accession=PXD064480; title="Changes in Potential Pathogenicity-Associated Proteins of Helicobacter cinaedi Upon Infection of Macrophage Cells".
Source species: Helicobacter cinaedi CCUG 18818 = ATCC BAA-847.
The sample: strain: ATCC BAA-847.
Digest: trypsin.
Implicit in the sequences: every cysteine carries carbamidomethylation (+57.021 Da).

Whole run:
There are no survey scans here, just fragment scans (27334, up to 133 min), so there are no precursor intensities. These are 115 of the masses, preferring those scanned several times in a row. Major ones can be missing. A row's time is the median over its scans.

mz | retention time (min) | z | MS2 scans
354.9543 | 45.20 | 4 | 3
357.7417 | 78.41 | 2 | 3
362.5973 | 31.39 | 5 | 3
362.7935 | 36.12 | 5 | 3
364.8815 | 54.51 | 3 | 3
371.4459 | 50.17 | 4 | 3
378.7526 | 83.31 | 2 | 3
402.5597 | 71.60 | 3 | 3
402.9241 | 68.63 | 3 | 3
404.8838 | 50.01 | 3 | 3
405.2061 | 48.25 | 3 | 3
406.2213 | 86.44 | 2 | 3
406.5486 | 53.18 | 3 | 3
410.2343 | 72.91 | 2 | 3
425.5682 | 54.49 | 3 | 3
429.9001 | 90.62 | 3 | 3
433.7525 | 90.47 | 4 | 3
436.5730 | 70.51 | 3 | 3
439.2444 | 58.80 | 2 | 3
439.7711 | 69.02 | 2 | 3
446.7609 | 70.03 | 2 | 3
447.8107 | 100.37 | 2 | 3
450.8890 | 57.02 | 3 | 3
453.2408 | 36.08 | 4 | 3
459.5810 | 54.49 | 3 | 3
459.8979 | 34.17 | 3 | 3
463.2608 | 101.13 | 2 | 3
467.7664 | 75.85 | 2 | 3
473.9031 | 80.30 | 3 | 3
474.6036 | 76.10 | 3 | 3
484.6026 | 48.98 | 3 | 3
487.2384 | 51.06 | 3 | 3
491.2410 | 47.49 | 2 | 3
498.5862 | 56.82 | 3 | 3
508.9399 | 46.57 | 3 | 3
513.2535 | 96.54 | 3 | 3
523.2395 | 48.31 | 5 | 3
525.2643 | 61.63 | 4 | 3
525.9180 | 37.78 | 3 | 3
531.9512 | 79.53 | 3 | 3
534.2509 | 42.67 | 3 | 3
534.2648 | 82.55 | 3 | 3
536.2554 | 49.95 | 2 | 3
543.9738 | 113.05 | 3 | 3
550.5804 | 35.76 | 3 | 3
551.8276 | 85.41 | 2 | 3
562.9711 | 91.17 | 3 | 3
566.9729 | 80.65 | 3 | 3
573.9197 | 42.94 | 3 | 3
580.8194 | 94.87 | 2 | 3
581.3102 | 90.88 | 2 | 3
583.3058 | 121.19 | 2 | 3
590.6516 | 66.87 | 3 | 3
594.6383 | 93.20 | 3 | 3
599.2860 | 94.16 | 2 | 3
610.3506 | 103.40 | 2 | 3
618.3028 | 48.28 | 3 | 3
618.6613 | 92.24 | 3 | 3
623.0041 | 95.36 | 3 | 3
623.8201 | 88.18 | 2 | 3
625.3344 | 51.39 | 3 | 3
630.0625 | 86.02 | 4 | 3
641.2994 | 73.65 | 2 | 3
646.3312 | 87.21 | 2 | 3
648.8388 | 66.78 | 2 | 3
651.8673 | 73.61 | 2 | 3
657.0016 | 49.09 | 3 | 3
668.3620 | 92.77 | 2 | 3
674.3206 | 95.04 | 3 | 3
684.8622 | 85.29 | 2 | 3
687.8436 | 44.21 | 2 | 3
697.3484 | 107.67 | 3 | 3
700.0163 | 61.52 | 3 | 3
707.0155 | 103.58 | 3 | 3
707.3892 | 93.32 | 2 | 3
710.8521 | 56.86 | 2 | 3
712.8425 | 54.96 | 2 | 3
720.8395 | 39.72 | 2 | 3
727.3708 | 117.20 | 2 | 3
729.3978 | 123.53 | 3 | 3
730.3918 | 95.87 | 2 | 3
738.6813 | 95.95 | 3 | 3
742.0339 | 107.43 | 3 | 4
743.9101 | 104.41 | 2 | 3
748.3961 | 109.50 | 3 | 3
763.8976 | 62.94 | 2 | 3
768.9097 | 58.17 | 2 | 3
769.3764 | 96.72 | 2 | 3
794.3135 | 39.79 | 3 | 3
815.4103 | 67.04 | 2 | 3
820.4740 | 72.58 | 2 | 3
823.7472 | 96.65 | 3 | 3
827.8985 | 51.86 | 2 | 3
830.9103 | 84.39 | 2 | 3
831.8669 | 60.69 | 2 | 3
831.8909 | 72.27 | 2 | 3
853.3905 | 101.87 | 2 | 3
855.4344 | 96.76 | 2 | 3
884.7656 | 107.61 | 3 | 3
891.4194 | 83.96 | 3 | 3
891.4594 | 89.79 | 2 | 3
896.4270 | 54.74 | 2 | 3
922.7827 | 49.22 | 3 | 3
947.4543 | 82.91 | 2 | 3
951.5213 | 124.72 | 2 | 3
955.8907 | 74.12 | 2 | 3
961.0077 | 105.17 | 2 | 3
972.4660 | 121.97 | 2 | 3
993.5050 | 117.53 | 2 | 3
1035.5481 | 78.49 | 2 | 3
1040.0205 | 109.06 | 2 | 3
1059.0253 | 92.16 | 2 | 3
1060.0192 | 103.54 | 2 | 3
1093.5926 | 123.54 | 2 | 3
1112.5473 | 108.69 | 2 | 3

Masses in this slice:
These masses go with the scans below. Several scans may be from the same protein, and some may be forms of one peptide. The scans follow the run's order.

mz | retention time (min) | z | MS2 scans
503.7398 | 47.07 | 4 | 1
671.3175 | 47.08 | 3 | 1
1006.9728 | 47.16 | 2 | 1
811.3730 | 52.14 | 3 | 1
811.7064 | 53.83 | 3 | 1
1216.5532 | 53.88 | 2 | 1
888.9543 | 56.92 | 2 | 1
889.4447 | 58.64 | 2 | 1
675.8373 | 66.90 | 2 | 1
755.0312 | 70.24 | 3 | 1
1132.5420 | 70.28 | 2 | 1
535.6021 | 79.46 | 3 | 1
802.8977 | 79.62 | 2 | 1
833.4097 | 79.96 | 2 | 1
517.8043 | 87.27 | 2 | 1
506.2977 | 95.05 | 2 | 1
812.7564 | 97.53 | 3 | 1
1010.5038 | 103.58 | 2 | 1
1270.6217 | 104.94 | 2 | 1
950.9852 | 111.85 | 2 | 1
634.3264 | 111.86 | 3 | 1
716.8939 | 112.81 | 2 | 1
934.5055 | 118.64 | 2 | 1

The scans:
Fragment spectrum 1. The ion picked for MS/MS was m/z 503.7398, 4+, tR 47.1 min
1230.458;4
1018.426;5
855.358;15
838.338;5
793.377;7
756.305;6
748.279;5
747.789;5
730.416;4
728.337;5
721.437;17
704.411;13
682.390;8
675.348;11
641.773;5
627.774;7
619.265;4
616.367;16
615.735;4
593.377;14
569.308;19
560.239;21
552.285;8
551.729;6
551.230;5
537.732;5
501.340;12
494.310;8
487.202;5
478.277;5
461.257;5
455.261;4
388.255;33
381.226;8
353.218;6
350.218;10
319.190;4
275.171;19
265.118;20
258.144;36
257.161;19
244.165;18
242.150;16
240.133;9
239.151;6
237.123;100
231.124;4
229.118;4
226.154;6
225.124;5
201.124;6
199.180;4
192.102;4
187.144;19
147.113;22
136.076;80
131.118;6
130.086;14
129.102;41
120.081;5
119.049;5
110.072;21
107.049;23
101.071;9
Interpretation: TYTDKHSDGNYNDLIQK, probability 0.99
Labelled peaks: 237.123 is a2, 136.076 is immonium Y, 129.102 is y1-H2O, 258.144 is y2-NH3, 388.255 is y3, 147.113 is y1, 110.072 is immonium H, 560.239 is b10++, 265.118 is b2, 257.161 is y2-H2O, 275.171 is y2, 616.367 is y5, 242.150 is int. IQ, 130.086 is y1-NH3, 501.340 is y4, 101.071 is immonium Q, 201.124 is int. DL-CO, 551.729 is b10-NH3++, 756.305 is b13++, 747.789 is b13-NH3++, 551.230 is b10-H2O++, 728.337 is b6-H2O, 641.773 is b11++, 730.416 is y6, 229.118 is int. DL

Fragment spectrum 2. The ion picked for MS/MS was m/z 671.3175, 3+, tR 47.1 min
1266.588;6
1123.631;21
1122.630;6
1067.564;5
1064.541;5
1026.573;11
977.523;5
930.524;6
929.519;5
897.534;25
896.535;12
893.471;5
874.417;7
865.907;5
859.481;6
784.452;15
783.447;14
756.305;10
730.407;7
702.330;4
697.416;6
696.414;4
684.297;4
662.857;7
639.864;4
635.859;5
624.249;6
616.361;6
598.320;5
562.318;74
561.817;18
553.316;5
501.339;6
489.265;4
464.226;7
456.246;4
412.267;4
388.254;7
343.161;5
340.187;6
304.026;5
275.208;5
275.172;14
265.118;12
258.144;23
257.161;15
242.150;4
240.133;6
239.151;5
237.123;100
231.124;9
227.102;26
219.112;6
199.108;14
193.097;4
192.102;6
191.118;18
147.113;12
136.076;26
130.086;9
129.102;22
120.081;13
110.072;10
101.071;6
The same neutral mass as scan 1, at another charge and at about the same time. Shared peaks include scan 1's b2, b13++, y1, y2, y3, y4, y5 and y6.
Interpretation: TYTDKHSDGNYNDLIQK, probability 0.99
Labelled peaks: 237.123 is a2, 136.076 is immonium Y, 258.144 is y2-NH3, 129.102 is y1-H2O, 257.161 is y2-H2O, 275.172 is y2, 147.113 is y1, 265.118 is b2, 756.305 is b13++, 110.072 is immonium H, 130.086 is y1-NH3, 874.417 is y15++, 730.407 is y6, 388.254 is y3, 501.339 is y4, 1266.588 is y11, 616.361 is y5, 101.071 is immonium Q, 893.471 is y7, 865.907 is y15-NH3++, 1064.541 is y9, 343.161 is int. NDL, 456.246 is int. NDLI, 702.330 is y12++

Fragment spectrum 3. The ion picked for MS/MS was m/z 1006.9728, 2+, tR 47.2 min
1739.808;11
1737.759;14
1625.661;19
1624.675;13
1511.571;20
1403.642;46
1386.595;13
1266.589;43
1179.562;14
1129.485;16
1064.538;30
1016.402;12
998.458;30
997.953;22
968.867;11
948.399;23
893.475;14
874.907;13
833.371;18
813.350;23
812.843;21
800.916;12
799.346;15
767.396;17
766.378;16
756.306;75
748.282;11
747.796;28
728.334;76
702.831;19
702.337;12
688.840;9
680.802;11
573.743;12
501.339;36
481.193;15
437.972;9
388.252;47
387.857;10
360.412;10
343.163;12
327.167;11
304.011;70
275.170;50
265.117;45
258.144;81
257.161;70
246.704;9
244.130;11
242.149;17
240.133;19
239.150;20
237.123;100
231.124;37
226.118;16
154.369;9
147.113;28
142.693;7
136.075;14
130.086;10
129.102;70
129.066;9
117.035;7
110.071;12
Interpretation: TYTDKHSDGNYNDLIQK at M+1, probability 0.99
Labelled peaks: 237.123 is a2, 258.144 is y2-NH3, 728.334 is b6-H2O, 756.306 is b13++, 257.161 is y2-H2O, 129.102 is y1-H2O, 275.170 is y2, 388.252 is y3, 1403.642 is y12, 265.117 is b2, 1266.589 is y11, 501.339 is y4, 998.458 is precursor-NH3++ isotope, 1064.538 is y9, 747.796 is b13-NH3++, 147.113 is y1, 948.399 is b8, 813.350 is b14++ isotope, 997.953 is precursor-NH3++, 812.843 is b14++, 833.371 is b7, 242.149 is int. IQ, 766.378 is y13++, 481.193 is b4, 1179.562 is y10, 136.075 is immonium Y, 1737.759 is b15, 893.475 is y7, 1624.675 is b14, 702.337 is y12++, 110.071 is immonium H, 244.130 is int. DK, 130.086 is y1-NH3

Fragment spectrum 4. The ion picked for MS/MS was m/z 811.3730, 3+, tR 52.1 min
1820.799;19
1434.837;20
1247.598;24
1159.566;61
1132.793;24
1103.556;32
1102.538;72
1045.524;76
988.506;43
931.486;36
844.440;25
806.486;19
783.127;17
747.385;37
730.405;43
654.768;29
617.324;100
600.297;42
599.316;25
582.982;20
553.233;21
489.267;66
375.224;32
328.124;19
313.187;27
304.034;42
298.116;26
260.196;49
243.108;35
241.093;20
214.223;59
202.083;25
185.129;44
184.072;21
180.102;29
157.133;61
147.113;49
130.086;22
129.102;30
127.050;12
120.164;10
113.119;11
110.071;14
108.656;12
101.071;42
Interpretation: ALQNTNN[Deamidated]GSGGGGGSGGGGSNIQNDLK, probability 0.60 / ALQN[Deamidated]TNNGSGGGGGSGGGGSNIQNDLK, probability 0.15 / ALQNTN[Deamidated]NGSGGGGGSGGGGSNIQNDLK, probability 0.15
Labelled peaks for the first candidate: 617.324 is y5, 1045.524 is y10, 1102.538 is y11, 489.267 is y4, 1159.566 is y12, 157.133 is a2, 260.196 is y2, 147.113 is y1, 185.129 is b2, 730.405 is y6, 988.506 is y9, 600.297 is y5-NH3, 101.071 is immonium Q, 931.486 is y8, 243.108 is int. QN, 375.224 is y3, 129.102 is y1-H2O, 313.187 is b3, 202.083 is int. SN, 844.440 is y7, 599.316 is y5-H2O, 130.086 is y1-NH3, 184.072 is int. SN-H2O

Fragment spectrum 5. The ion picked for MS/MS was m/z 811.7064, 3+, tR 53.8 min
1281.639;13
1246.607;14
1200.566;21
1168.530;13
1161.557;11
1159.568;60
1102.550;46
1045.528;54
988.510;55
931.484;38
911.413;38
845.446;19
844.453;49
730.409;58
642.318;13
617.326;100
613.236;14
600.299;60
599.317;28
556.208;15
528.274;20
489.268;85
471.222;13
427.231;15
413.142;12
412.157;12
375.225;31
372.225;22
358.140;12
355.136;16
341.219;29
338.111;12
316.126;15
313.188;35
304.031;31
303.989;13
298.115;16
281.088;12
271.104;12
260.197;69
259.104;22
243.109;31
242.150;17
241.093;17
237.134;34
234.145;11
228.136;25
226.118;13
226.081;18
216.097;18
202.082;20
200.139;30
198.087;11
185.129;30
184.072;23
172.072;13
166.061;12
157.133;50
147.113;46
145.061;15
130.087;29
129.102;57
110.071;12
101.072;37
Interpretation: ALQNTNN[Deamidated]GSGGGGGSGGGGSNIQNDLK at M+1, probability 0.85
Labelled peaks: 617.326 is y5, 489.268 is y4, 260.197 is y2, 600.299 is y5-NH3, 1159.568 is y12, 730.409 is y6, 129.102 is y1-H2O, 988.510 is y9, 1045.528 is y10, 157.133 is a2, 844.453 is y7, 1102.550 is y11, 147.113 is y1, 931.484 is y8, 101.072 is immonium Q, 313.188 is b3, 243.109 is int. QN, 375.225 is y3, 200.139 is int. NI-CO, 185.129 is b2, 130.087 is y1-NH3, 599.317 is y5-H2O, 228.136 is int. NI, 184.072 is int. SN-H2O, 259.104 is int. GSN, 528.274 is b5, 202.082 is int. SN, 216.097 is int. NT, 241.093 is int. GSN-H2O, 242.150 is int. LQ, 145.061 is int. GS, 427.231 is b4, 316.126 is int. GGSN, 1246.607 is y13, 471.222 is int. IQND, 172.072 is int. GGG, 642.318 is b6, 198.087 is int. NT-H2O

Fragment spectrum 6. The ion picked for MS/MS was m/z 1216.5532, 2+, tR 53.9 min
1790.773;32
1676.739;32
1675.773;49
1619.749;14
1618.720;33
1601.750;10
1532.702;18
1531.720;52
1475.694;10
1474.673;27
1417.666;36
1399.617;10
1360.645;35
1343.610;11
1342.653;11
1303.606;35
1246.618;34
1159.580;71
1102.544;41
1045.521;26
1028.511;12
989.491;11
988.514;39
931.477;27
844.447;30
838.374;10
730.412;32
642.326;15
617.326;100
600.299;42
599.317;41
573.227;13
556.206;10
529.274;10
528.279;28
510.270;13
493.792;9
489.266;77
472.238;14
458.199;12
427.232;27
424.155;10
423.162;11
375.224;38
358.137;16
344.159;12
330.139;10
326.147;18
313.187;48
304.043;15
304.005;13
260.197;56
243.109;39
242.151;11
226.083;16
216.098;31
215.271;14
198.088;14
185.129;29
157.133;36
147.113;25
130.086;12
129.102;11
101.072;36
Interpretation: ALQNTNN[Deamidated]GSGGGGGSGGGGSNIQNDLK, probability 0.90
Labelled peaks: 617.326 is y5, 489.266 is y4, 1159.580 is y12, 260.197 is y2, 1531.720 is y18, 1675.773 is y20, 313.187 is b3, 600.299 is y5-NH3, 599.317 is y5-H2O, 1102.544 is y11, 988.514 is y9, 243.109 is int. QN, 375.224 is y3, 1417.666 is y16, 101.072 is immonium Q, 157.133 is a2, 1360.645 is y15, 1303.606 is y14, 1246.618 is y13, 1618.720 is y19, 1790.773 is y21, 730.412 is y6, 216.098 is int. NT, 844.447 is y7, 185.129 is b2, 528.279 is b5, 1474.673 is y17, 427.232 is b4, 931.477 is y8, 1045.521 is y10, 147.113 is y1, 326.147 is int. QNT-H2O, 358.137 is int. QND, 642.326 is b6, 472.238 is y4-NH3, 198.088 is int. NT-H2O, 510.270 is b5-H2O, 458.199 is int. QNTN, 1028.511 is y10-NH3, 344.159 is int. QNT, 130.086 is y1-NH3, 129.102 is y1-H2O, 1343.610 is y15-NH3, 1342.653 is y15-H2O, 242.151 is int. LQ, 330.139 is int. NTN, 838.374 is y20++

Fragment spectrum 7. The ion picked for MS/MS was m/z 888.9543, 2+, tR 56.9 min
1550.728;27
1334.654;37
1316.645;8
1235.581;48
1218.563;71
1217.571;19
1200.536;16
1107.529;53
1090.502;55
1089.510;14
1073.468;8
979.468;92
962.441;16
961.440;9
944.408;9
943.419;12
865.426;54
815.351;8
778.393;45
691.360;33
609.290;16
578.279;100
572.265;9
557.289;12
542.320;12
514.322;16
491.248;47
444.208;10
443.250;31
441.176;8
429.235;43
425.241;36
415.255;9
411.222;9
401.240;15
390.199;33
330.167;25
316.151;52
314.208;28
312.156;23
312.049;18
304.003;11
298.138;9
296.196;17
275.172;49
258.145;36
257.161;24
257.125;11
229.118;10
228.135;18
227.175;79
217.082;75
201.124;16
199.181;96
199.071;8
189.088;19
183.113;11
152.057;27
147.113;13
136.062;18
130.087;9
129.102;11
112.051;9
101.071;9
Interpretation: ILSEVQQNSSLSTDQK, probability 0.99
Labelled peaks: 578.279 is y5, 199.181 is a2, 979.468 is y9, 227.175 is b2, 217.082 is int. SE, 1218.563 is y11-NH3, 1090.502 is y10-NH3, 865.426 is y8, 1107.529 is y10, 316.151 is int. SEV, 275.172 is y2, 1235.581 is y11, 491.248 is y4, 778.393 is y7, 429.235 is int. LSEV, 1334.654 is y12, 258.145 is y2-NH3, 425.241 is b4-H2O, 691.360 is y6, 390.199 is y3, 443.250 is b4, 314.208 is b3, 1550.728 is y14, 330.167 is int. LSE, 257.161 is y2-H2O, 312.156 is int. LSE-H2O, 189.088 is int. ST, 1217.571 is y11-H2O, 228.135 is int. VQ, 296.196 is b3-H2O, 609.290 is y11-H2O++, 514.322 is a5, 201.124 is int. LS, 962.441 is y9-NH3, 1089.510 is y10-H2O, 147.113 is y1, 542.320 is b5, 183.113 is int. LS-H2O, 129.102 is y1-H2O, 257.125 is int. QQ, 444.208 is int. SEVQ, 229.118 is int. EV, 298.138 is int. SEV-H2O, 415.255 is a4, 130.087 is y1-NH3, 101.071 is immonium Q, 199.071 is int. SE-H2O, 1316.645 is y12-H2O

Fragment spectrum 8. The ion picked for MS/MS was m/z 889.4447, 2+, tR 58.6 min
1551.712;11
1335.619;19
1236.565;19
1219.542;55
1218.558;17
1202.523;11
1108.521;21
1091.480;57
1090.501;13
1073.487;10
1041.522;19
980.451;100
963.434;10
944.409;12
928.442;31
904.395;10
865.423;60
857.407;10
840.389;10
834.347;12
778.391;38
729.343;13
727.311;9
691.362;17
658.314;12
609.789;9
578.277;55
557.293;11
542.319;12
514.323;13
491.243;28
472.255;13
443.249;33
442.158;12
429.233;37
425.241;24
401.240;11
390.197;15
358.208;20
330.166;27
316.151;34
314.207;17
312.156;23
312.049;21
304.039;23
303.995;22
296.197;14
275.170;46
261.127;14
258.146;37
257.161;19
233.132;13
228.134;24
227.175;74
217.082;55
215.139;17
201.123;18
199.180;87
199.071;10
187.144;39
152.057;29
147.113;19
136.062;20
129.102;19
Compared with scan 7, this peptide measures about 0.98 Da heavier. The peaks in common include that scan's y1, y2, y3, y4, y5, y6, y7 and y8. Moved by the same mass: scan 7's y9 to 980.451, y10 to 1108.521, y11 to 1236.565, y14 to 1551.712.
Interpretation: ILSEVQQN[Deamidated]SSLSTDQK, probability 0.99
Labelled peaks: 980.451 is y9, 199.180 is a2, 227.175 is b2, 865.423 is y8, 1091.480 is y10-NH3, 217.082 is int. SE, 1219.542 is y11-NH3, 578.277 is y5, 275.170 is y2, 778.391 is y7, 429.233 is int. LSEV, 258.146 is y2-NH3, 316.151 is int. SEV, 443.249 is b4, 491.243 is y4, 330.166 is int. LSE, 425.241 is b4-H2O, 228.134 is int. VQ, 312.156 is int. LSE-H2O, 1108.521 is y10, 1236.565 is y11, 147.113 is y1, 257.161 is y2-H2O, 129.102 is y1-H2O, 201.123 is int. LS, 314.207 is b3, 691.362 is y6, 1218.558 is y11-H2O, 390.197 is y3, 296.197 is b3-H2O, 1090.501 is y10-H2O, 514.323 is a5, 542.319 is b5, 1551.712 is y14, 199.071 is int. SE-H2O, 963.434 is y9-NH3, 609.789 is y11-H2O++

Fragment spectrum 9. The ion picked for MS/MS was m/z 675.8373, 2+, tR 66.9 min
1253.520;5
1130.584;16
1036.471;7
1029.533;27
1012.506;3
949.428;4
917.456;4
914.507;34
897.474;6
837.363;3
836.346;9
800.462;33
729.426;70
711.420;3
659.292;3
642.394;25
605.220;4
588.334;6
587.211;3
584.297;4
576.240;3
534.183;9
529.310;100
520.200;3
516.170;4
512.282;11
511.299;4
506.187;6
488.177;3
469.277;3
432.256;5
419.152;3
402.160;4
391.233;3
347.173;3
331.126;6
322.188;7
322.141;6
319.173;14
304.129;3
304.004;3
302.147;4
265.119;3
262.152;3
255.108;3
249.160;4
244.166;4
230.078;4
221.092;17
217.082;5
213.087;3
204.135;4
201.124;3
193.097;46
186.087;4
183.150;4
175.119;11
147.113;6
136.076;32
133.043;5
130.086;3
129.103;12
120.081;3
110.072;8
Interpretation: GYTDNASLPIGSR, probability 0.99
Labelled peaks: 529.310 is y5, 729.426 is y7, 193.097 is a2, 914.507 is y9, 800.462 is y8, 136.076 is immonium Y, 1029.533 is y10, 642.394 is y6, 221.092 is b2, 1130.584 is y11, 319.173 is y3, 512.282 is y5-NH3, 175.119 is y1, 534.183 is b5-NH3, 331.126 is int. TDN, 897.474 is y9-NH3, 322.141 is b3, 432.256 is y4, 217.082 is int. TD, 186.087 is int. NA, 302.147 is y3-NH3, 402.160 is int. TDNA, 605.220 is b6-NH3, 230.078 is int. DN, 511.299 is y5-H2O, 711.420 is y7-H2O, 1012.506 is y10-NH3, 304.129 is b3-H2O, 419.152 is b4-H2O, 265.119 is int. YT, 201.124 is int. SL, 262.152 is y2

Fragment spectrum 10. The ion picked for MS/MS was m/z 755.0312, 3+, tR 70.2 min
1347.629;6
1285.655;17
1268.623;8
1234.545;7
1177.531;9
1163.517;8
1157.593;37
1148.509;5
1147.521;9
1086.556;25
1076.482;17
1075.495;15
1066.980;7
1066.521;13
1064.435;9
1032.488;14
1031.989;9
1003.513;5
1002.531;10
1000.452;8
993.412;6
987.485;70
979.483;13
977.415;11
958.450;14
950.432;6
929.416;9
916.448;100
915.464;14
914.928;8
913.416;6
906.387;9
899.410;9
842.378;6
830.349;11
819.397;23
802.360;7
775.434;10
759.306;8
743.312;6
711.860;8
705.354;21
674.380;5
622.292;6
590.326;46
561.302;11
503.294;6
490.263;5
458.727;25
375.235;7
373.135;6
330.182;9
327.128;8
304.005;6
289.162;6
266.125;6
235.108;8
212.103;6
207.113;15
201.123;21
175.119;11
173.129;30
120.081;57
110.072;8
Interpretation: ISFSGYGEHQAVAPNDSTINR, probability 0.99
Labelled peaks: 916.448 is y8, 987.485 is y9, 120.081 is immonium F, 590.326 is y5, 1157.593 is y11, 173.129 is a2, 458.727 is y8++, 1086.556 is y10, 819.397 is y7, 705.354 is y6, 201.123 is b2, 1285.655 is y12, 1075.495 is y20++, 207.113 is int. SF-CO, 958.450 is y18++, 1032.488 is y19++ isotope, 175.119 is y1, 1031.989 is y19++, 1177.531 is b11, 330.182 is b3-H2O, 914.928 is y17++, 110.072 is immonium H, 711.860 is y13++, 327.128 is int. PND, 1268.623 is y12-NH3, 235.108 is int. SF, 1066.980 is y20-NH3++, 1347.629 is b13, 503.294 is y4, 289.162 is y2, 266.125 is int. HQ, 212.103 is int. PN

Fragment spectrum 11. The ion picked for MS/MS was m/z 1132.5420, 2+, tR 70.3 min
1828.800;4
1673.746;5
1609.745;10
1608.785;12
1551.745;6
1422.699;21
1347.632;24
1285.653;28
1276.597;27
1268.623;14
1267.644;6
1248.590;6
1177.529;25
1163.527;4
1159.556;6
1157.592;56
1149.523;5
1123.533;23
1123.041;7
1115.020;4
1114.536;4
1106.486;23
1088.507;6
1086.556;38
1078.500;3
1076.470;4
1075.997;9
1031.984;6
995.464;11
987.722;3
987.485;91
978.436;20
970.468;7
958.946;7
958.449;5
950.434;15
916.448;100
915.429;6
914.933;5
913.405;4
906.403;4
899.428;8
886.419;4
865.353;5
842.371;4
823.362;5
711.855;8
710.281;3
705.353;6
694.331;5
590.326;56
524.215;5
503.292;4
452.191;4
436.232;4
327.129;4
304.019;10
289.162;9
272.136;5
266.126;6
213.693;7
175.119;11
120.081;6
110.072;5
Interpretation: ISFSGYGEHQAVAPNDSTINR at M+1, probability 0.99
Labelled peaks: 916.448 is y8, 987.485 is y9, 1157.592 is y11, 590.326 is y5, 1086.556 is y10, 1285.653 is y12, 1276.597 is b12, 1177.529 is b11, 1347.632 is b13, 1106.486 is b10, 1123.533 is precursor-NH3++, 1422.699 is y13, 978.436 is b9, 950.434 is a9, 1268.623 is y12-NH3, 1608.785 is y15, 175.119 is y1, 289.162 is y2, 899.428 is y8-NH3, 711.855 is y13++, 970.468 is y9-NH3, 958.946 is y18++ isotope, 1123.041 is precursor-H2O++, 1031.984 is y19++, 266.126 is int. HQ, 705.353 is y6, 1551.745 is y14, 915.429 is y17++ isotope, 120.081 is immonium F, 1267.644 is y12-H2O, 1673.746 is b16, 110.072 is immonium H, 958.449 is y18++, 823.362 is b8-H2O, 272.136 is y2-NH3, 914.933 is y17++, 503.292 is y4, 327.129 is int. PND, 452.191 is int. GEHQ, 886.419 is y16++, 436.232 is int. HQAV, 1078.500 is a10

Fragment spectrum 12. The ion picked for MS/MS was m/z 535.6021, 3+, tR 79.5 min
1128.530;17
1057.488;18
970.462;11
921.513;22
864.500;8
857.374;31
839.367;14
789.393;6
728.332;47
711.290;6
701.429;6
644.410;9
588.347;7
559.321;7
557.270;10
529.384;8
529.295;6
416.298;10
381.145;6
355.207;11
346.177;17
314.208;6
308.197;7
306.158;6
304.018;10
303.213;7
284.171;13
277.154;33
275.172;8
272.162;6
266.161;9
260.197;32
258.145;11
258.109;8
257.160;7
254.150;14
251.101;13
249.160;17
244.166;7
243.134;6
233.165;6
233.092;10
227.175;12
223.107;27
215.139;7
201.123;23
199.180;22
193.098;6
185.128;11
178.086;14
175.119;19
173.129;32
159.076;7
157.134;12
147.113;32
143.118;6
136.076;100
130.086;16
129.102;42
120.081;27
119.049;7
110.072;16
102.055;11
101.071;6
Interpretation: YSLIASLEGNSDAHK, probability 0.99
Labelled peaks: 136.076 is immonium Y, 728.332 is y7, 129.102 is y1-H2O, 173.129 is int. SL-CO, 147.113 is y1, 857.374 is y8, 223.107 is a2, 201.123 is int. SL, 199.180 is int. LI-CO, 1057.488 is y10, 346.177 is b3-H2O, 1128.530 is y11, 110.072 is immonium H, 130.086 is y1-NH3, 839.367 is y8-H2O, 254.150 is int. IAS-H2O, 251.101 is b2, 284.171 is y2, 227.175 is int. LI, 157.134 is int. IA-CO, 355.207 is y3, 185.128 is int. IA, 102.055 is immonium E, 970.462 is y9, 233.092 is b2-H2O, 557.270 is y5, 266.161 is y2-H2O, 159.076 is int. AS, 215.139 is int. LE-CO, 272.162 is int. IAS, 243.134 is int. LE, 314.208 is int. SLI

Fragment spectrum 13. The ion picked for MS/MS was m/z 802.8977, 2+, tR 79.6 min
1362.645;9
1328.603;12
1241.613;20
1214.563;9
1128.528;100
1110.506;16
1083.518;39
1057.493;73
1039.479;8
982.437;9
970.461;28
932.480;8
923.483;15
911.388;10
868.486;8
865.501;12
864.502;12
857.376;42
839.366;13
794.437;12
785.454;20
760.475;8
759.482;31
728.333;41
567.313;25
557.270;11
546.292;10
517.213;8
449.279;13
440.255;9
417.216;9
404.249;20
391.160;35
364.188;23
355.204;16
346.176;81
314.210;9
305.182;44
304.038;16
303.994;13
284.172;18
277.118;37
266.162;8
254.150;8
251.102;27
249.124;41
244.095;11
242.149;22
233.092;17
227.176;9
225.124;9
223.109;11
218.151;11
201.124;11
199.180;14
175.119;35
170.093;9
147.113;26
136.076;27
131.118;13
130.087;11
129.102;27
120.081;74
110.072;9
The same neutral mass as scan 12, in a different charge state and at about the same time. Recurring here: scan 12's y1, y2, y5, y7, y8, y9, y10 and y11.
Interpretation: YSLIASLEGNSDAHK, probability 0.99
Labelled peaks: 1128.528 is y11, 346.176 is b3-H2O, 1057.493 is y10, 857.376 is y8, 728.333 is y7, 970.461 is y9, 129.102 is y1-H2O, 251.102 is b2, 136.076 is immonium Y, 147.113 is y1, 364.188 is b3, 1241.613 is y12, 284.172 is y2, 233.092 is b2-H2O, 199.180 is int. LI-CO, 839.366 is y8-H2O, 130.087 is y1-NH3, 557.270 is y5, 201.124 is int. SL, 223.109 is a2, 227.176 is int. LI, 110.072 is immonium H, 314.210 is int. SLI, 266.162 is y2-H2O, 1039.479 is y10-H2O
Probably co-isolated: FENMCENLYVSAK (2+, m/z 802.86): 218.151 is y2, 277.118 is b2, 305.182 is y3, 391.160 is b3, 404.249 is y4, 567.313 is y5, 794.437 is y7, 923.483 is y8, 1083.518 is y9, 1214.563 is y10, 1328.603 is y11

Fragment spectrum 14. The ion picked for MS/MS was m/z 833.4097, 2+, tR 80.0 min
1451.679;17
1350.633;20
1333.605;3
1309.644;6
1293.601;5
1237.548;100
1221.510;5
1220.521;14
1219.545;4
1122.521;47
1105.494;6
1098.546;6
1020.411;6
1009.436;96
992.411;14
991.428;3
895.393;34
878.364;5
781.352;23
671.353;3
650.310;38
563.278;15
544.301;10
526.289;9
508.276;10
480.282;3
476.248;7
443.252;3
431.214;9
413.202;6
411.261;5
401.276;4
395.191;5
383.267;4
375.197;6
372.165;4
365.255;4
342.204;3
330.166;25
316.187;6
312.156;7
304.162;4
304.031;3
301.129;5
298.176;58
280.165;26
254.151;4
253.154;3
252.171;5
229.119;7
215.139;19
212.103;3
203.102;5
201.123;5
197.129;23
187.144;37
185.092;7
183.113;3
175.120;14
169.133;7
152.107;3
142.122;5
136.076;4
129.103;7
Interpretation: LTTIDINNMSSTAER, probability 0.99
Labelled peaks: 1237.548 is y11, 1009.436 is y9, 298.176 is b3-H2O, 1122.521 is y10, 650.310 is y6, 187.144 is a2, 895.393 is y8, 330.166 is int. TID, 197.129 is b2-H2O, 781.352 is y7, 1350.633 is y12, 215.139 is b2, 1451.679 is y13, 563.278 is y5, 175.120 is y1, 1220.521 is y11-NH3, 992.411 is y9-NH3, 544.301 is b5, 526.289 is b5-H2O, 431.214 is int. TTID, 229.119 is int. ID, 185.092 is int. TT-H2O, 312.156 is int. TID-H2O, 476.248 is y4, 375.197 is y3, 1105.494 is y10-NH3, 316.187 is b3, 411.261 is b4-H2O, 201.123 is int. ID-CO, 203.102 is int. TT, 878.364 is y8-NH3, 304.162 is y2, 1219.545 is y11-H2O, 443.252 is int. TIDI, 991.428 is y9-H2O, 342.204 is int. IDI, 1333.605 is y12-NH3

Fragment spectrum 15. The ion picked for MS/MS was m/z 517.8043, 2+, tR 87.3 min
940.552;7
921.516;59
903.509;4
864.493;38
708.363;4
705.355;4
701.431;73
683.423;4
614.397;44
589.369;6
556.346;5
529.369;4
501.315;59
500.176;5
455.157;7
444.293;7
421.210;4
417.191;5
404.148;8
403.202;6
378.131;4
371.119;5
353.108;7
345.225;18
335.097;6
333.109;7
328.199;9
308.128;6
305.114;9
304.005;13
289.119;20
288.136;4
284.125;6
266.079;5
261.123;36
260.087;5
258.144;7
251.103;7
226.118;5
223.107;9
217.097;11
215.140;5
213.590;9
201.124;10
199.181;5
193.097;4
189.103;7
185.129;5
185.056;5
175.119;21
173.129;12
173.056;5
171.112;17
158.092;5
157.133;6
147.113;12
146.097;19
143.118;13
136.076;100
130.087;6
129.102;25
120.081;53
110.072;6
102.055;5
Interpretation: LGYSLGVGLR, probability 0.99
Labelled peaks: 136.076 is immonium Y, 701.431 is y7, 921.516 is y9, 501.315 is y5, 614.397 is y6, 864.493 is y8, 175.119 is y1, 345.225 is y3, 171.112 is b2, 143.118 is a2, 173.129 is int. SL-CO, 201.124 is int. SL, 328.199 is y3-NH3, 223.107 is int. YS-CO, 251.103 is int. YS, 258.144 is int. SLG, 444.293 is y4, 403.202 is b4-H2O, 158.092 is y1-NH3, 903.509 is y9-H2O, 683.423 is y7-H2O, 421.210 is b4

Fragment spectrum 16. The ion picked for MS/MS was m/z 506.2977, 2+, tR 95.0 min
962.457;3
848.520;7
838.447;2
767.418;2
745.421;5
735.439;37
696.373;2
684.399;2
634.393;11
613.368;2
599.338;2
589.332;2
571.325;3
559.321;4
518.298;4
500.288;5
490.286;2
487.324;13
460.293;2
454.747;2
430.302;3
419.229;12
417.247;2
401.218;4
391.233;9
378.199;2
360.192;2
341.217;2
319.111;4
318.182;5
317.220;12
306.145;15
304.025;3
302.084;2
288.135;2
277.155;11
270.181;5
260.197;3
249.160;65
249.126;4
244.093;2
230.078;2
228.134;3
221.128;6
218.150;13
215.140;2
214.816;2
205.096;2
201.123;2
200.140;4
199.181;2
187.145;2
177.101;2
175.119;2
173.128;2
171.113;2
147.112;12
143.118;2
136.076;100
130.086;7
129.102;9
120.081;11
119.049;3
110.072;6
Interpretation: YLTFGLVAK, probability 0.99
Labelled peaks: 136.076 is immonium Y, 249.160 is a2, 735.439 is y7, 306.145 is int. TFG, 487.324 is y5, 218.150 is y2, 147.112 is y1, 419.229 is int. LTFG, 317.220 is y3, 120.081 is immonium F, 634.393 is y6, 277.155 is b2, 129.102 is y1-H2O, 130.086 is y1-NH3, 848.520 is y8, 221.128 is int. TF-CO, 318.182 is int. FGL, 270.181 is int. GLV, 200.140 is y2-H2O, 249.126 is int. TF, 430.302 is y4, 171.113 is int. GL, 215.140 is int. LT, 187.145 is int. LT-CO, 177.101 is int. FG-CO, 360.192 is b3-H2O, 378.199 is b3, 205.096 is int. FG, 143.118 is int. GL-CO, 288.135 is int. TFG-H2O, 417.247 is int. FGLV, 201.123 is y2-NH3, 341.217 is int. GLVA

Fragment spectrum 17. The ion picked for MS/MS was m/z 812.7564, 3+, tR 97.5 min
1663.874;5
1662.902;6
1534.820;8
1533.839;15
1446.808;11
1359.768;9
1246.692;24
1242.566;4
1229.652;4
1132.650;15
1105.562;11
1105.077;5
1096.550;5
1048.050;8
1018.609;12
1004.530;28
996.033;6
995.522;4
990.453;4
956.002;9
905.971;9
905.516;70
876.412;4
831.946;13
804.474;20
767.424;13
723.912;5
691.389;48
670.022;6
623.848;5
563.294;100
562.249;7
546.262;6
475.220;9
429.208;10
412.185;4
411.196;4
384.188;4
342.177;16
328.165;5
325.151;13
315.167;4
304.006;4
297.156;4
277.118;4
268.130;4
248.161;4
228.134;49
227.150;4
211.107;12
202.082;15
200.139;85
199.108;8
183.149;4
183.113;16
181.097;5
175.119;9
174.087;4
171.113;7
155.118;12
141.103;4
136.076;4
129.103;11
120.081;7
Interpretation: NLNSPTFESSLNNITIKPQYR, probability 0.99
Labelled peaks: 563.294 is y4, 200.139 is a2, 905.516 is y7, 228.134 is b2, 691.389 is y5, 1004.530 is y17++, 1246.692 is y10, 804.474 is y6, 342.177 is b3, 202.082 is int. NS, 1132.650 is y9, 1533.839 is y13, 767.424 is y13++, 325.151 is b3-NH3, 831.946 is y14++, 211.107 is b2-NH3, 1018.609 is y8, 1446.808 is y12, 429.208 is b4, 1359.768 is y11, 475.220 is int. PTFE, 956.002 is y16++, 175.119 is y1, 199.108 is int. PT, 1048.050 is y18++, 562.249 is int. PTFES, 120.081 is immonium F, 171.113 is int. PT-CO, 546.262 is y4-NH3, 1105.077 is y19++, 723.912 is y12++, 1096.550 is y19-NH3++, 181.097 is int. PT-H2O, 623.848 is y10++, 990.453 is b9, 1229.652 is y10-NH3, 412.185 is b4-NH3, 411.196 is b4-H2O, 174.087 is int. NS-CO, 277.118 is int. FE, 136.076 is immonium Y, 315.167 is int. LNS, 297.156 is int. LNS-H2O, 995.522 is y17-H2O++

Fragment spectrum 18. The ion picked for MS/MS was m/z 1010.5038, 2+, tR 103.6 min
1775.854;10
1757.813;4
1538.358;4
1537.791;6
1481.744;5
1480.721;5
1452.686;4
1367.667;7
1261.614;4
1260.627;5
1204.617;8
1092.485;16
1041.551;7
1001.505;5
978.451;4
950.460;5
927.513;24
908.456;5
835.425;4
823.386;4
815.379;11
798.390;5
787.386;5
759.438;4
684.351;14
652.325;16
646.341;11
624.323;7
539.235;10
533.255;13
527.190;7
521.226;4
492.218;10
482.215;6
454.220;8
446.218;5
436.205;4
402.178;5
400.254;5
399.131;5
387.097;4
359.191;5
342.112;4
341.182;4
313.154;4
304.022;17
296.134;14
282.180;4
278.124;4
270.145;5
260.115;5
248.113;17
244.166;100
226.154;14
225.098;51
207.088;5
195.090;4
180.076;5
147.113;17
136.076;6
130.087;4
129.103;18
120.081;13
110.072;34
Interpretation: HSAWGLYYNPALLSSDPK at M+1, probability 0.99
Labelled peaks: 244.166 is y2, 225.098 is b2, 110.072 is immonium H, 927.513 is y9, 129.103 is y1-H2O, 147.113 is y1, 1092.485 is b9, 652.325 is b6, 226.154 is y2-H2O, 684.351 is y12++, 296.134 is b3, 533.255 is y5, 815.379 is b7, 646.341 is y6, 539.235 is b5, 1775.854 is b16, 1204.617 is y11, 454.220 is a4, 624.323 is a6, 1041.551 is y10, 1367.667 is y12, 136.076 is immonium Y, 482.215 is b4, 1537.791 is y14, 359.191 is y3, 1001.505 is precursor-NH3++, 787.386 is b14++, 446.218 is y4, 207.088 is b2-H2O, 402.178 is int. SAWG, 130.087 is y1-NH3, 521.226 is b5-H2O, 341.182 is y3-H2O, 1757.813 is b16-H2O, 759.438 is y7, 282.180 is int. PAL, 278.124 is b3-H2O, 978.451 is b8

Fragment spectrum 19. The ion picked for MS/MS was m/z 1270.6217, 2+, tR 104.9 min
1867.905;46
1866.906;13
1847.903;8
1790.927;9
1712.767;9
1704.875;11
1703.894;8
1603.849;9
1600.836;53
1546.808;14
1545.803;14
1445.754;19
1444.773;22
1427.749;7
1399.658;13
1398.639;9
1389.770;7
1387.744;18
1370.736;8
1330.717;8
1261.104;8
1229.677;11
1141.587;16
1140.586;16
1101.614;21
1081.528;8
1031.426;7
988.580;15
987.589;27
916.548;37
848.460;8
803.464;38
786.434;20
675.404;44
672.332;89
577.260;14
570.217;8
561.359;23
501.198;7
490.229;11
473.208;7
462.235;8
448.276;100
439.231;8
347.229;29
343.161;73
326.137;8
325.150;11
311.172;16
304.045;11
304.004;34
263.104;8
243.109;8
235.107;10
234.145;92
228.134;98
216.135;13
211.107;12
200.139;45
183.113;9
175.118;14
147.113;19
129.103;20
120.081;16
Interpretation: NLDFSN[Deamidated]GSGTTGGTQNALQNITISK at M+1, probability 0.85
Labelled peaks: 448.276 is y4, 228.134 is b2, 234.145 is y2, 343.161 is b3, 200.139 is a2, 675.404 is y6, 803.464 is y7, 916.548 is y8, 347.229 is y3, 987.589 is y9, 561.359 is y5, 1444.773 is y14, 1101.614 is y10, 129.103 is y1-H2O, 786.434 is y7-NH3, 147.113 is y1, 1387.744 is y13, 120.081 is immonium F, 1546.808 is y15 isotope, 577.260 is b5, 1545.803 is y15, 216.135 is y2-H2O, 211.107 is b2-NH3, 490.229 is b4, 325.150 is b3-H2O, 1229.677 is y11, 235.107 is int. FS, 1790.927 is y18, 1330.717 is y12, 326.137 is b3-NH3, 263.104 is int. DF, 1703.894 is y17, 1261.104 is precursor-H2O++, 1370.736 is y13-NH3, 462.235 is a4, 243.109 is int. QN, 473.208 is b4-NH3, 1427.749 is y14-NH3

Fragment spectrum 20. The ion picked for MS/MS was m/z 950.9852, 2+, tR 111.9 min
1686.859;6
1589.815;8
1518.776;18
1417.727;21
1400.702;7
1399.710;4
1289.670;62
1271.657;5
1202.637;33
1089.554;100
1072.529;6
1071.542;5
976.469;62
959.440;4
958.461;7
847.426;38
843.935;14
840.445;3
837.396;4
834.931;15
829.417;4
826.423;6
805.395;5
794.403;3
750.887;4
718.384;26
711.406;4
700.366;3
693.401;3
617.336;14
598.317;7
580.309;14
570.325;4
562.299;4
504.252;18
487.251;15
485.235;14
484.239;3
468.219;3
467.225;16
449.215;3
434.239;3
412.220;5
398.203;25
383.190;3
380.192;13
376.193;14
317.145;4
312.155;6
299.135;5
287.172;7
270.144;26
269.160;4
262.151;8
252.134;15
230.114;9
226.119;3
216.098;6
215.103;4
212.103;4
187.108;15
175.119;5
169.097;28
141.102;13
Interpretation: DVPATQSILEETLQNSR, probability 0.99
Labelled peaks: 1089.554 is y9, 1289.670 is y11, 976.469 is y8, 847.426 is y7, 1202.637 is y10, 169.097 is int. PA, 270.144 is int. PAT, 718.384 is y6, 398.203 is int. PATQ, 1417.727 is y12, 504.252 is y4, 1518.776 is y13, 252.134 is int. PAT-H2O, 834.931 is y15-H2O++, 187.108 is a2, 485.235 is int. PATQS, 376.193 is y3, 617.336 is y5, 843.935 is y15++, 141.102 is int. PA-CO, 230.114 is int. TQ, 1589.815 is y14, 262.151 is y2, 1400.702 is y12-NH3, 598.317 is int. PATQSI, 958.461 is y8-H2O, 1072.529 is y9-NH3, 312.155 is b3, 1686.859 is y15, 216.098 is int. QS, 175.119 is y1, 299.135 is int. TQS-H2O, 1271.657 is y11-H2O, 1071.542 is y9-H2O, 215.103 is b2, 317.145 is int. TQS, 1399.710 is y12-H2O, 750.887 is y13-H2O++, 959.440 is y8-NH3, 212.103 is int. TQ-H2O, 829.417 is y7-H2O, 484.239 is b5, 794.403 is b8-H2O, 383.190 is b4

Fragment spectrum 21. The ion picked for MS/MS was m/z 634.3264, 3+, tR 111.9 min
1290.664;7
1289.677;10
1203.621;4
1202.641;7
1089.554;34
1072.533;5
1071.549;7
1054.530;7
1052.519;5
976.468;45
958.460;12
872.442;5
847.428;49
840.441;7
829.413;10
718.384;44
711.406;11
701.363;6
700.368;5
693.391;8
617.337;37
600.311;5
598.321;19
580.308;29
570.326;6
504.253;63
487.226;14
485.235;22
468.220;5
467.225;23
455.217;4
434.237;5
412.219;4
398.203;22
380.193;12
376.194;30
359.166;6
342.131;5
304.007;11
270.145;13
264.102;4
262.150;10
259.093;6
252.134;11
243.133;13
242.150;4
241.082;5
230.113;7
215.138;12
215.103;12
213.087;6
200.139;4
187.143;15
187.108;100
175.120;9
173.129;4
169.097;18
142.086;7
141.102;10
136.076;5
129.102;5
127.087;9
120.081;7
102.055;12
The same neutral mass as scan 20, at another charge and at about the same time. Recurring here: that scan's y4, y5, y6, y7, y8, y9, y10 and y11.
Interpretation: DVPATQSILEETLQNSR, probability 0.99
Labelled peaks: 187.108 is a2, 504.253 is y4, 847.428 is y7, 976.468 is y8, 718.384 is y6, 617.337 is y5, 1089.554 is y9, 376.194 is y3, 485.235 is int. PATQS, 398.203 is int. PATQ, 598.321 is int. PATQSI, 169.097 is int. PA, 187.143 is int. TL-CO, 487.226 is y4-NH3, 270.145 is int. PAT, 243.133 is int. LE, 102.055 is immonium E, 958.460 is y8-H2O, 215.103 is b2, 215.138 is int. TL, 252.134 is int. PAT-H2O, 829.413 is y7-H2O, 1289.677 is y11, 262.150 is y2, 141.102 is int. PA-CO, 175.120 is y1, 1202.641 is y10, 1071.549 is y9-H2O, 230.113 is int. TQ, 701.363 is y6-NH3, 359.166 is y3-NH3, 259.093 is int. EE, 1072.533 is y9-NH3, 700.368 is y6-H2O, 241.082 is int. EE-H2O, 600.311 is y5-NH3, 242.150 is int. LQ

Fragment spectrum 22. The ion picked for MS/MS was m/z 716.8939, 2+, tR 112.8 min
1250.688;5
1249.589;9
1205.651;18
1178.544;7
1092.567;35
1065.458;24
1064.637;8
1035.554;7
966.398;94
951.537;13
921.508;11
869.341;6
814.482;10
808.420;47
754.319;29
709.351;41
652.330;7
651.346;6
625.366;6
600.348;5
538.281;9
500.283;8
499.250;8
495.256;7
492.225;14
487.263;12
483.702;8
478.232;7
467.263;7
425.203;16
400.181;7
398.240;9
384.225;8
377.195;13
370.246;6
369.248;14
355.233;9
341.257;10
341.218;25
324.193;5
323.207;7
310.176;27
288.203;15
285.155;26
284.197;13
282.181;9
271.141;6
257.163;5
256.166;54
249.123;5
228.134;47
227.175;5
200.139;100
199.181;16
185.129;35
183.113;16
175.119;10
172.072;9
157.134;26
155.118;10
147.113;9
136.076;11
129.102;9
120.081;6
Interpretation: NLLGNIVGNIDYK, probability 0.99
Labelled peaks: 200.139 is a2, 228.134 is b2, 808.420 is y7, 709.351 is y6, 1092.567 is y10, 310.176 is y2, 285.155 is int. LGN, 341.218 is b3, 1205.651 is y11, 199.181 is int. LL-CO, 425.203 is y3, 284.197 is int. LLG, 136.076 is immonium Y, 921.508 is y8, 538.281 is y4, 147.113 is y1, 129.102 is y1-H2O, 172.072 is int. GN, 398.240 is b4, 384.225 is int. GNIV, 1035.554 is y9, 652.330 is y5, 495.256 is b5-NH3, 400.181 is int. GNID, 323.207 is b3-H2O, 370.246 is a4, 625.366 is b6, 271.141 is int. VGN, 227.175 is int. LL, 324.193 is b3-NH3
Probably co-isolated: AIAIVPDFDDMAR (2+, m/z 717.36): 175.119 is y1, 185.129 is b2, 256.166 is b3, 369.248 is b4, 377.195 is y3, 492.225 is y4, 754.319 is y6, 869.341 is y7, 966.398 is y8, 1178.544 is y10, 1249.589 is y11

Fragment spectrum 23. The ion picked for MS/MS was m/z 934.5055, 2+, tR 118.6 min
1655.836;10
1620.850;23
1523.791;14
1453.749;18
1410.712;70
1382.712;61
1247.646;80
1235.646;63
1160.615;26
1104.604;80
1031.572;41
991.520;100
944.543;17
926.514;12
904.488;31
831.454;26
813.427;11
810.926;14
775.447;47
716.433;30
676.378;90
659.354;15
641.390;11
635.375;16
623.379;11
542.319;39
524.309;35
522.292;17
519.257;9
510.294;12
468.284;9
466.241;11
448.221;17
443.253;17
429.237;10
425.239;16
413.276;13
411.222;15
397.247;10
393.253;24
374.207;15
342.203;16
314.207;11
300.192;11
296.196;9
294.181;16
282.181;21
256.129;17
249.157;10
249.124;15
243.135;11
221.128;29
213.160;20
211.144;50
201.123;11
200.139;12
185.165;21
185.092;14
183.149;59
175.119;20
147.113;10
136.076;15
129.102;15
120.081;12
Interpretation: LVTTAFMLSEVPIGYAR, probability 0.99
Labelled peaks: 991.520 is y9, 676.378 is y6, 1104.604 is y10, 1235.646 is y11, 1382.712 is y12, 183.149 is int. PI-CO, 211.144 is int. PI, 775.447 is y7, 904.488 is y8, 185.165 is a2, 175.119 is y1, 213.160 is b2, 1453.749 is y13, 136.076 is immonium Y, 659.354 is y6-NH3, 120.081 is immonium F, 314.207 is b3, 466.241 is y4, 201.123 is int. VT, 429.237 is int. LSEV, 397.247 is b4-H2O, 1655.836 is y15, 468.284 is b5-H2O, 296.196 is b3-H2O

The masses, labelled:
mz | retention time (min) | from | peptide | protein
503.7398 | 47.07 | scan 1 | TYTDKHSDGNYNDLIQK | Conjugal transfer protein TraF (A0AAI8MQB3)
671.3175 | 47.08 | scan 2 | TYTDKHSDGNYNDLIQK | Conjugal transfer protein TraF (A0AAI8MQB3)
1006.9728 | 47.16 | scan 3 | TYTDKHSDGNYNDLIQK at M+1 | Conjugal transfer protein TraF (A0AAI8MQB3)
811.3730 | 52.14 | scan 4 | ALQNTNN[Deamidated]GSGGGGGSGGGGSNIQNDLK (uncertain) | Conjugal transfer protein TraF (A0AAI8MQB3)
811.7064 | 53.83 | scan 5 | ALQNTNN[Deamidated]GSGGGGGSGGGGSNIQNDLK at M+1 | Conjugal transfer protein TraF (A0AAI8MQB3)
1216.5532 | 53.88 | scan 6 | ALQNTNN[Deamidated]GSGGGGGSGGGGSNIQNDLK | Conjugal transfer protein TraF (A0AAI8MQB3)
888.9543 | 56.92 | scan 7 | ILSEVQQNSSLSTDQK | Conjugal transfer protein TraF (A0AAI8MQB3)
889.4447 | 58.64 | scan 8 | ILSEVQQN[Deamidated]SSLSTDQK | Conjugal transfer protein TraF (A0AAI8MQB3)
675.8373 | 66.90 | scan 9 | GYTDNASLPIGSR | motB
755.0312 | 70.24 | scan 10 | ISFSGYGEHQAVAPNDSTINR | motB
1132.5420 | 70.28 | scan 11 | ISFSGYGEHQAVAPNDSTINR at M+1 | motB
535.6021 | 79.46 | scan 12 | YSLIASLEGNSDAHK | Conjugal transfer protein TraF (A0AAI8MQB3)
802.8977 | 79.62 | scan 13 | YSLIASLEGNSDAHK | Conjugal transfer protein TraF (A0AAI8MQB3)
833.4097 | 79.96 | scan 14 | LTTIDINNMSSTAER | Conjugal transfer protein TraF (A0AAI8MQB3)
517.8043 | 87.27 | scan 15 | LGYSLGVGLR | Conjugal transfer protein TraF (A0AAI8MQB3)
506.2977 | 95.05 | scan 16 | YLTFGLVAK | Conjugal transfer protein TraF (A0AAI8MQB3)
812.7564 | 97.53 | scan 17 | NLNSPTFESSLNNITIKPQYR | Conjugal transfer protein TraF (A0AAI8MQB3)
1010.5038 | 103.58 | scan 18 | HSAWGLYYNPALLSSDPK at M+1 | Conjugal transfer protein TraF (A0AAI8MQB3)
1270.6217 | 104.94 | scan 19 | NLDFSN[Deamidated]GSGTTGGTQNALQNITISK at M+1 | Conjugal transfer protein TraF (A0AAI8MQB3)
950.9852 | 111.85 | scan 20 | DVPATQSILEETLQNSR | motB
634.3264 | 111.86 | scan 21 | DVPATQSILEETLQNSR | motB
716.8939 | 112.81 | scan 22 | NLLGNIVGNIDYK | Conjugal transfer protein TraF (A0AAI8MQB3)
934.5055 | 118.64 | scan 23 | LVTTAFMLSEVPIGYAR | Conjugal transfer protein TraF (A0AAI8MQB3)

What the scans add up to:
- Scans 1, 2, 3, 4, 5, 6, 7, 8, 12, 13, 14, 15, 16, 17, 18, 19, 22 and 23: 12 peptides of Conjugal transfer protein TraF (HCBAA847_1892, A0AAI8MQB3). These scans cover residues 42-59, 62-71, 78-92, 113-210, 313-344 and 415-444 of its 551 residues.
- Scans 9, 10, 11, 20 and 21: 3 peptides of Flagellar motor protein (motB, A0AAI8QHM2). These scans cover residues 157-169, 198-218 and 234-250 of its 250 residues.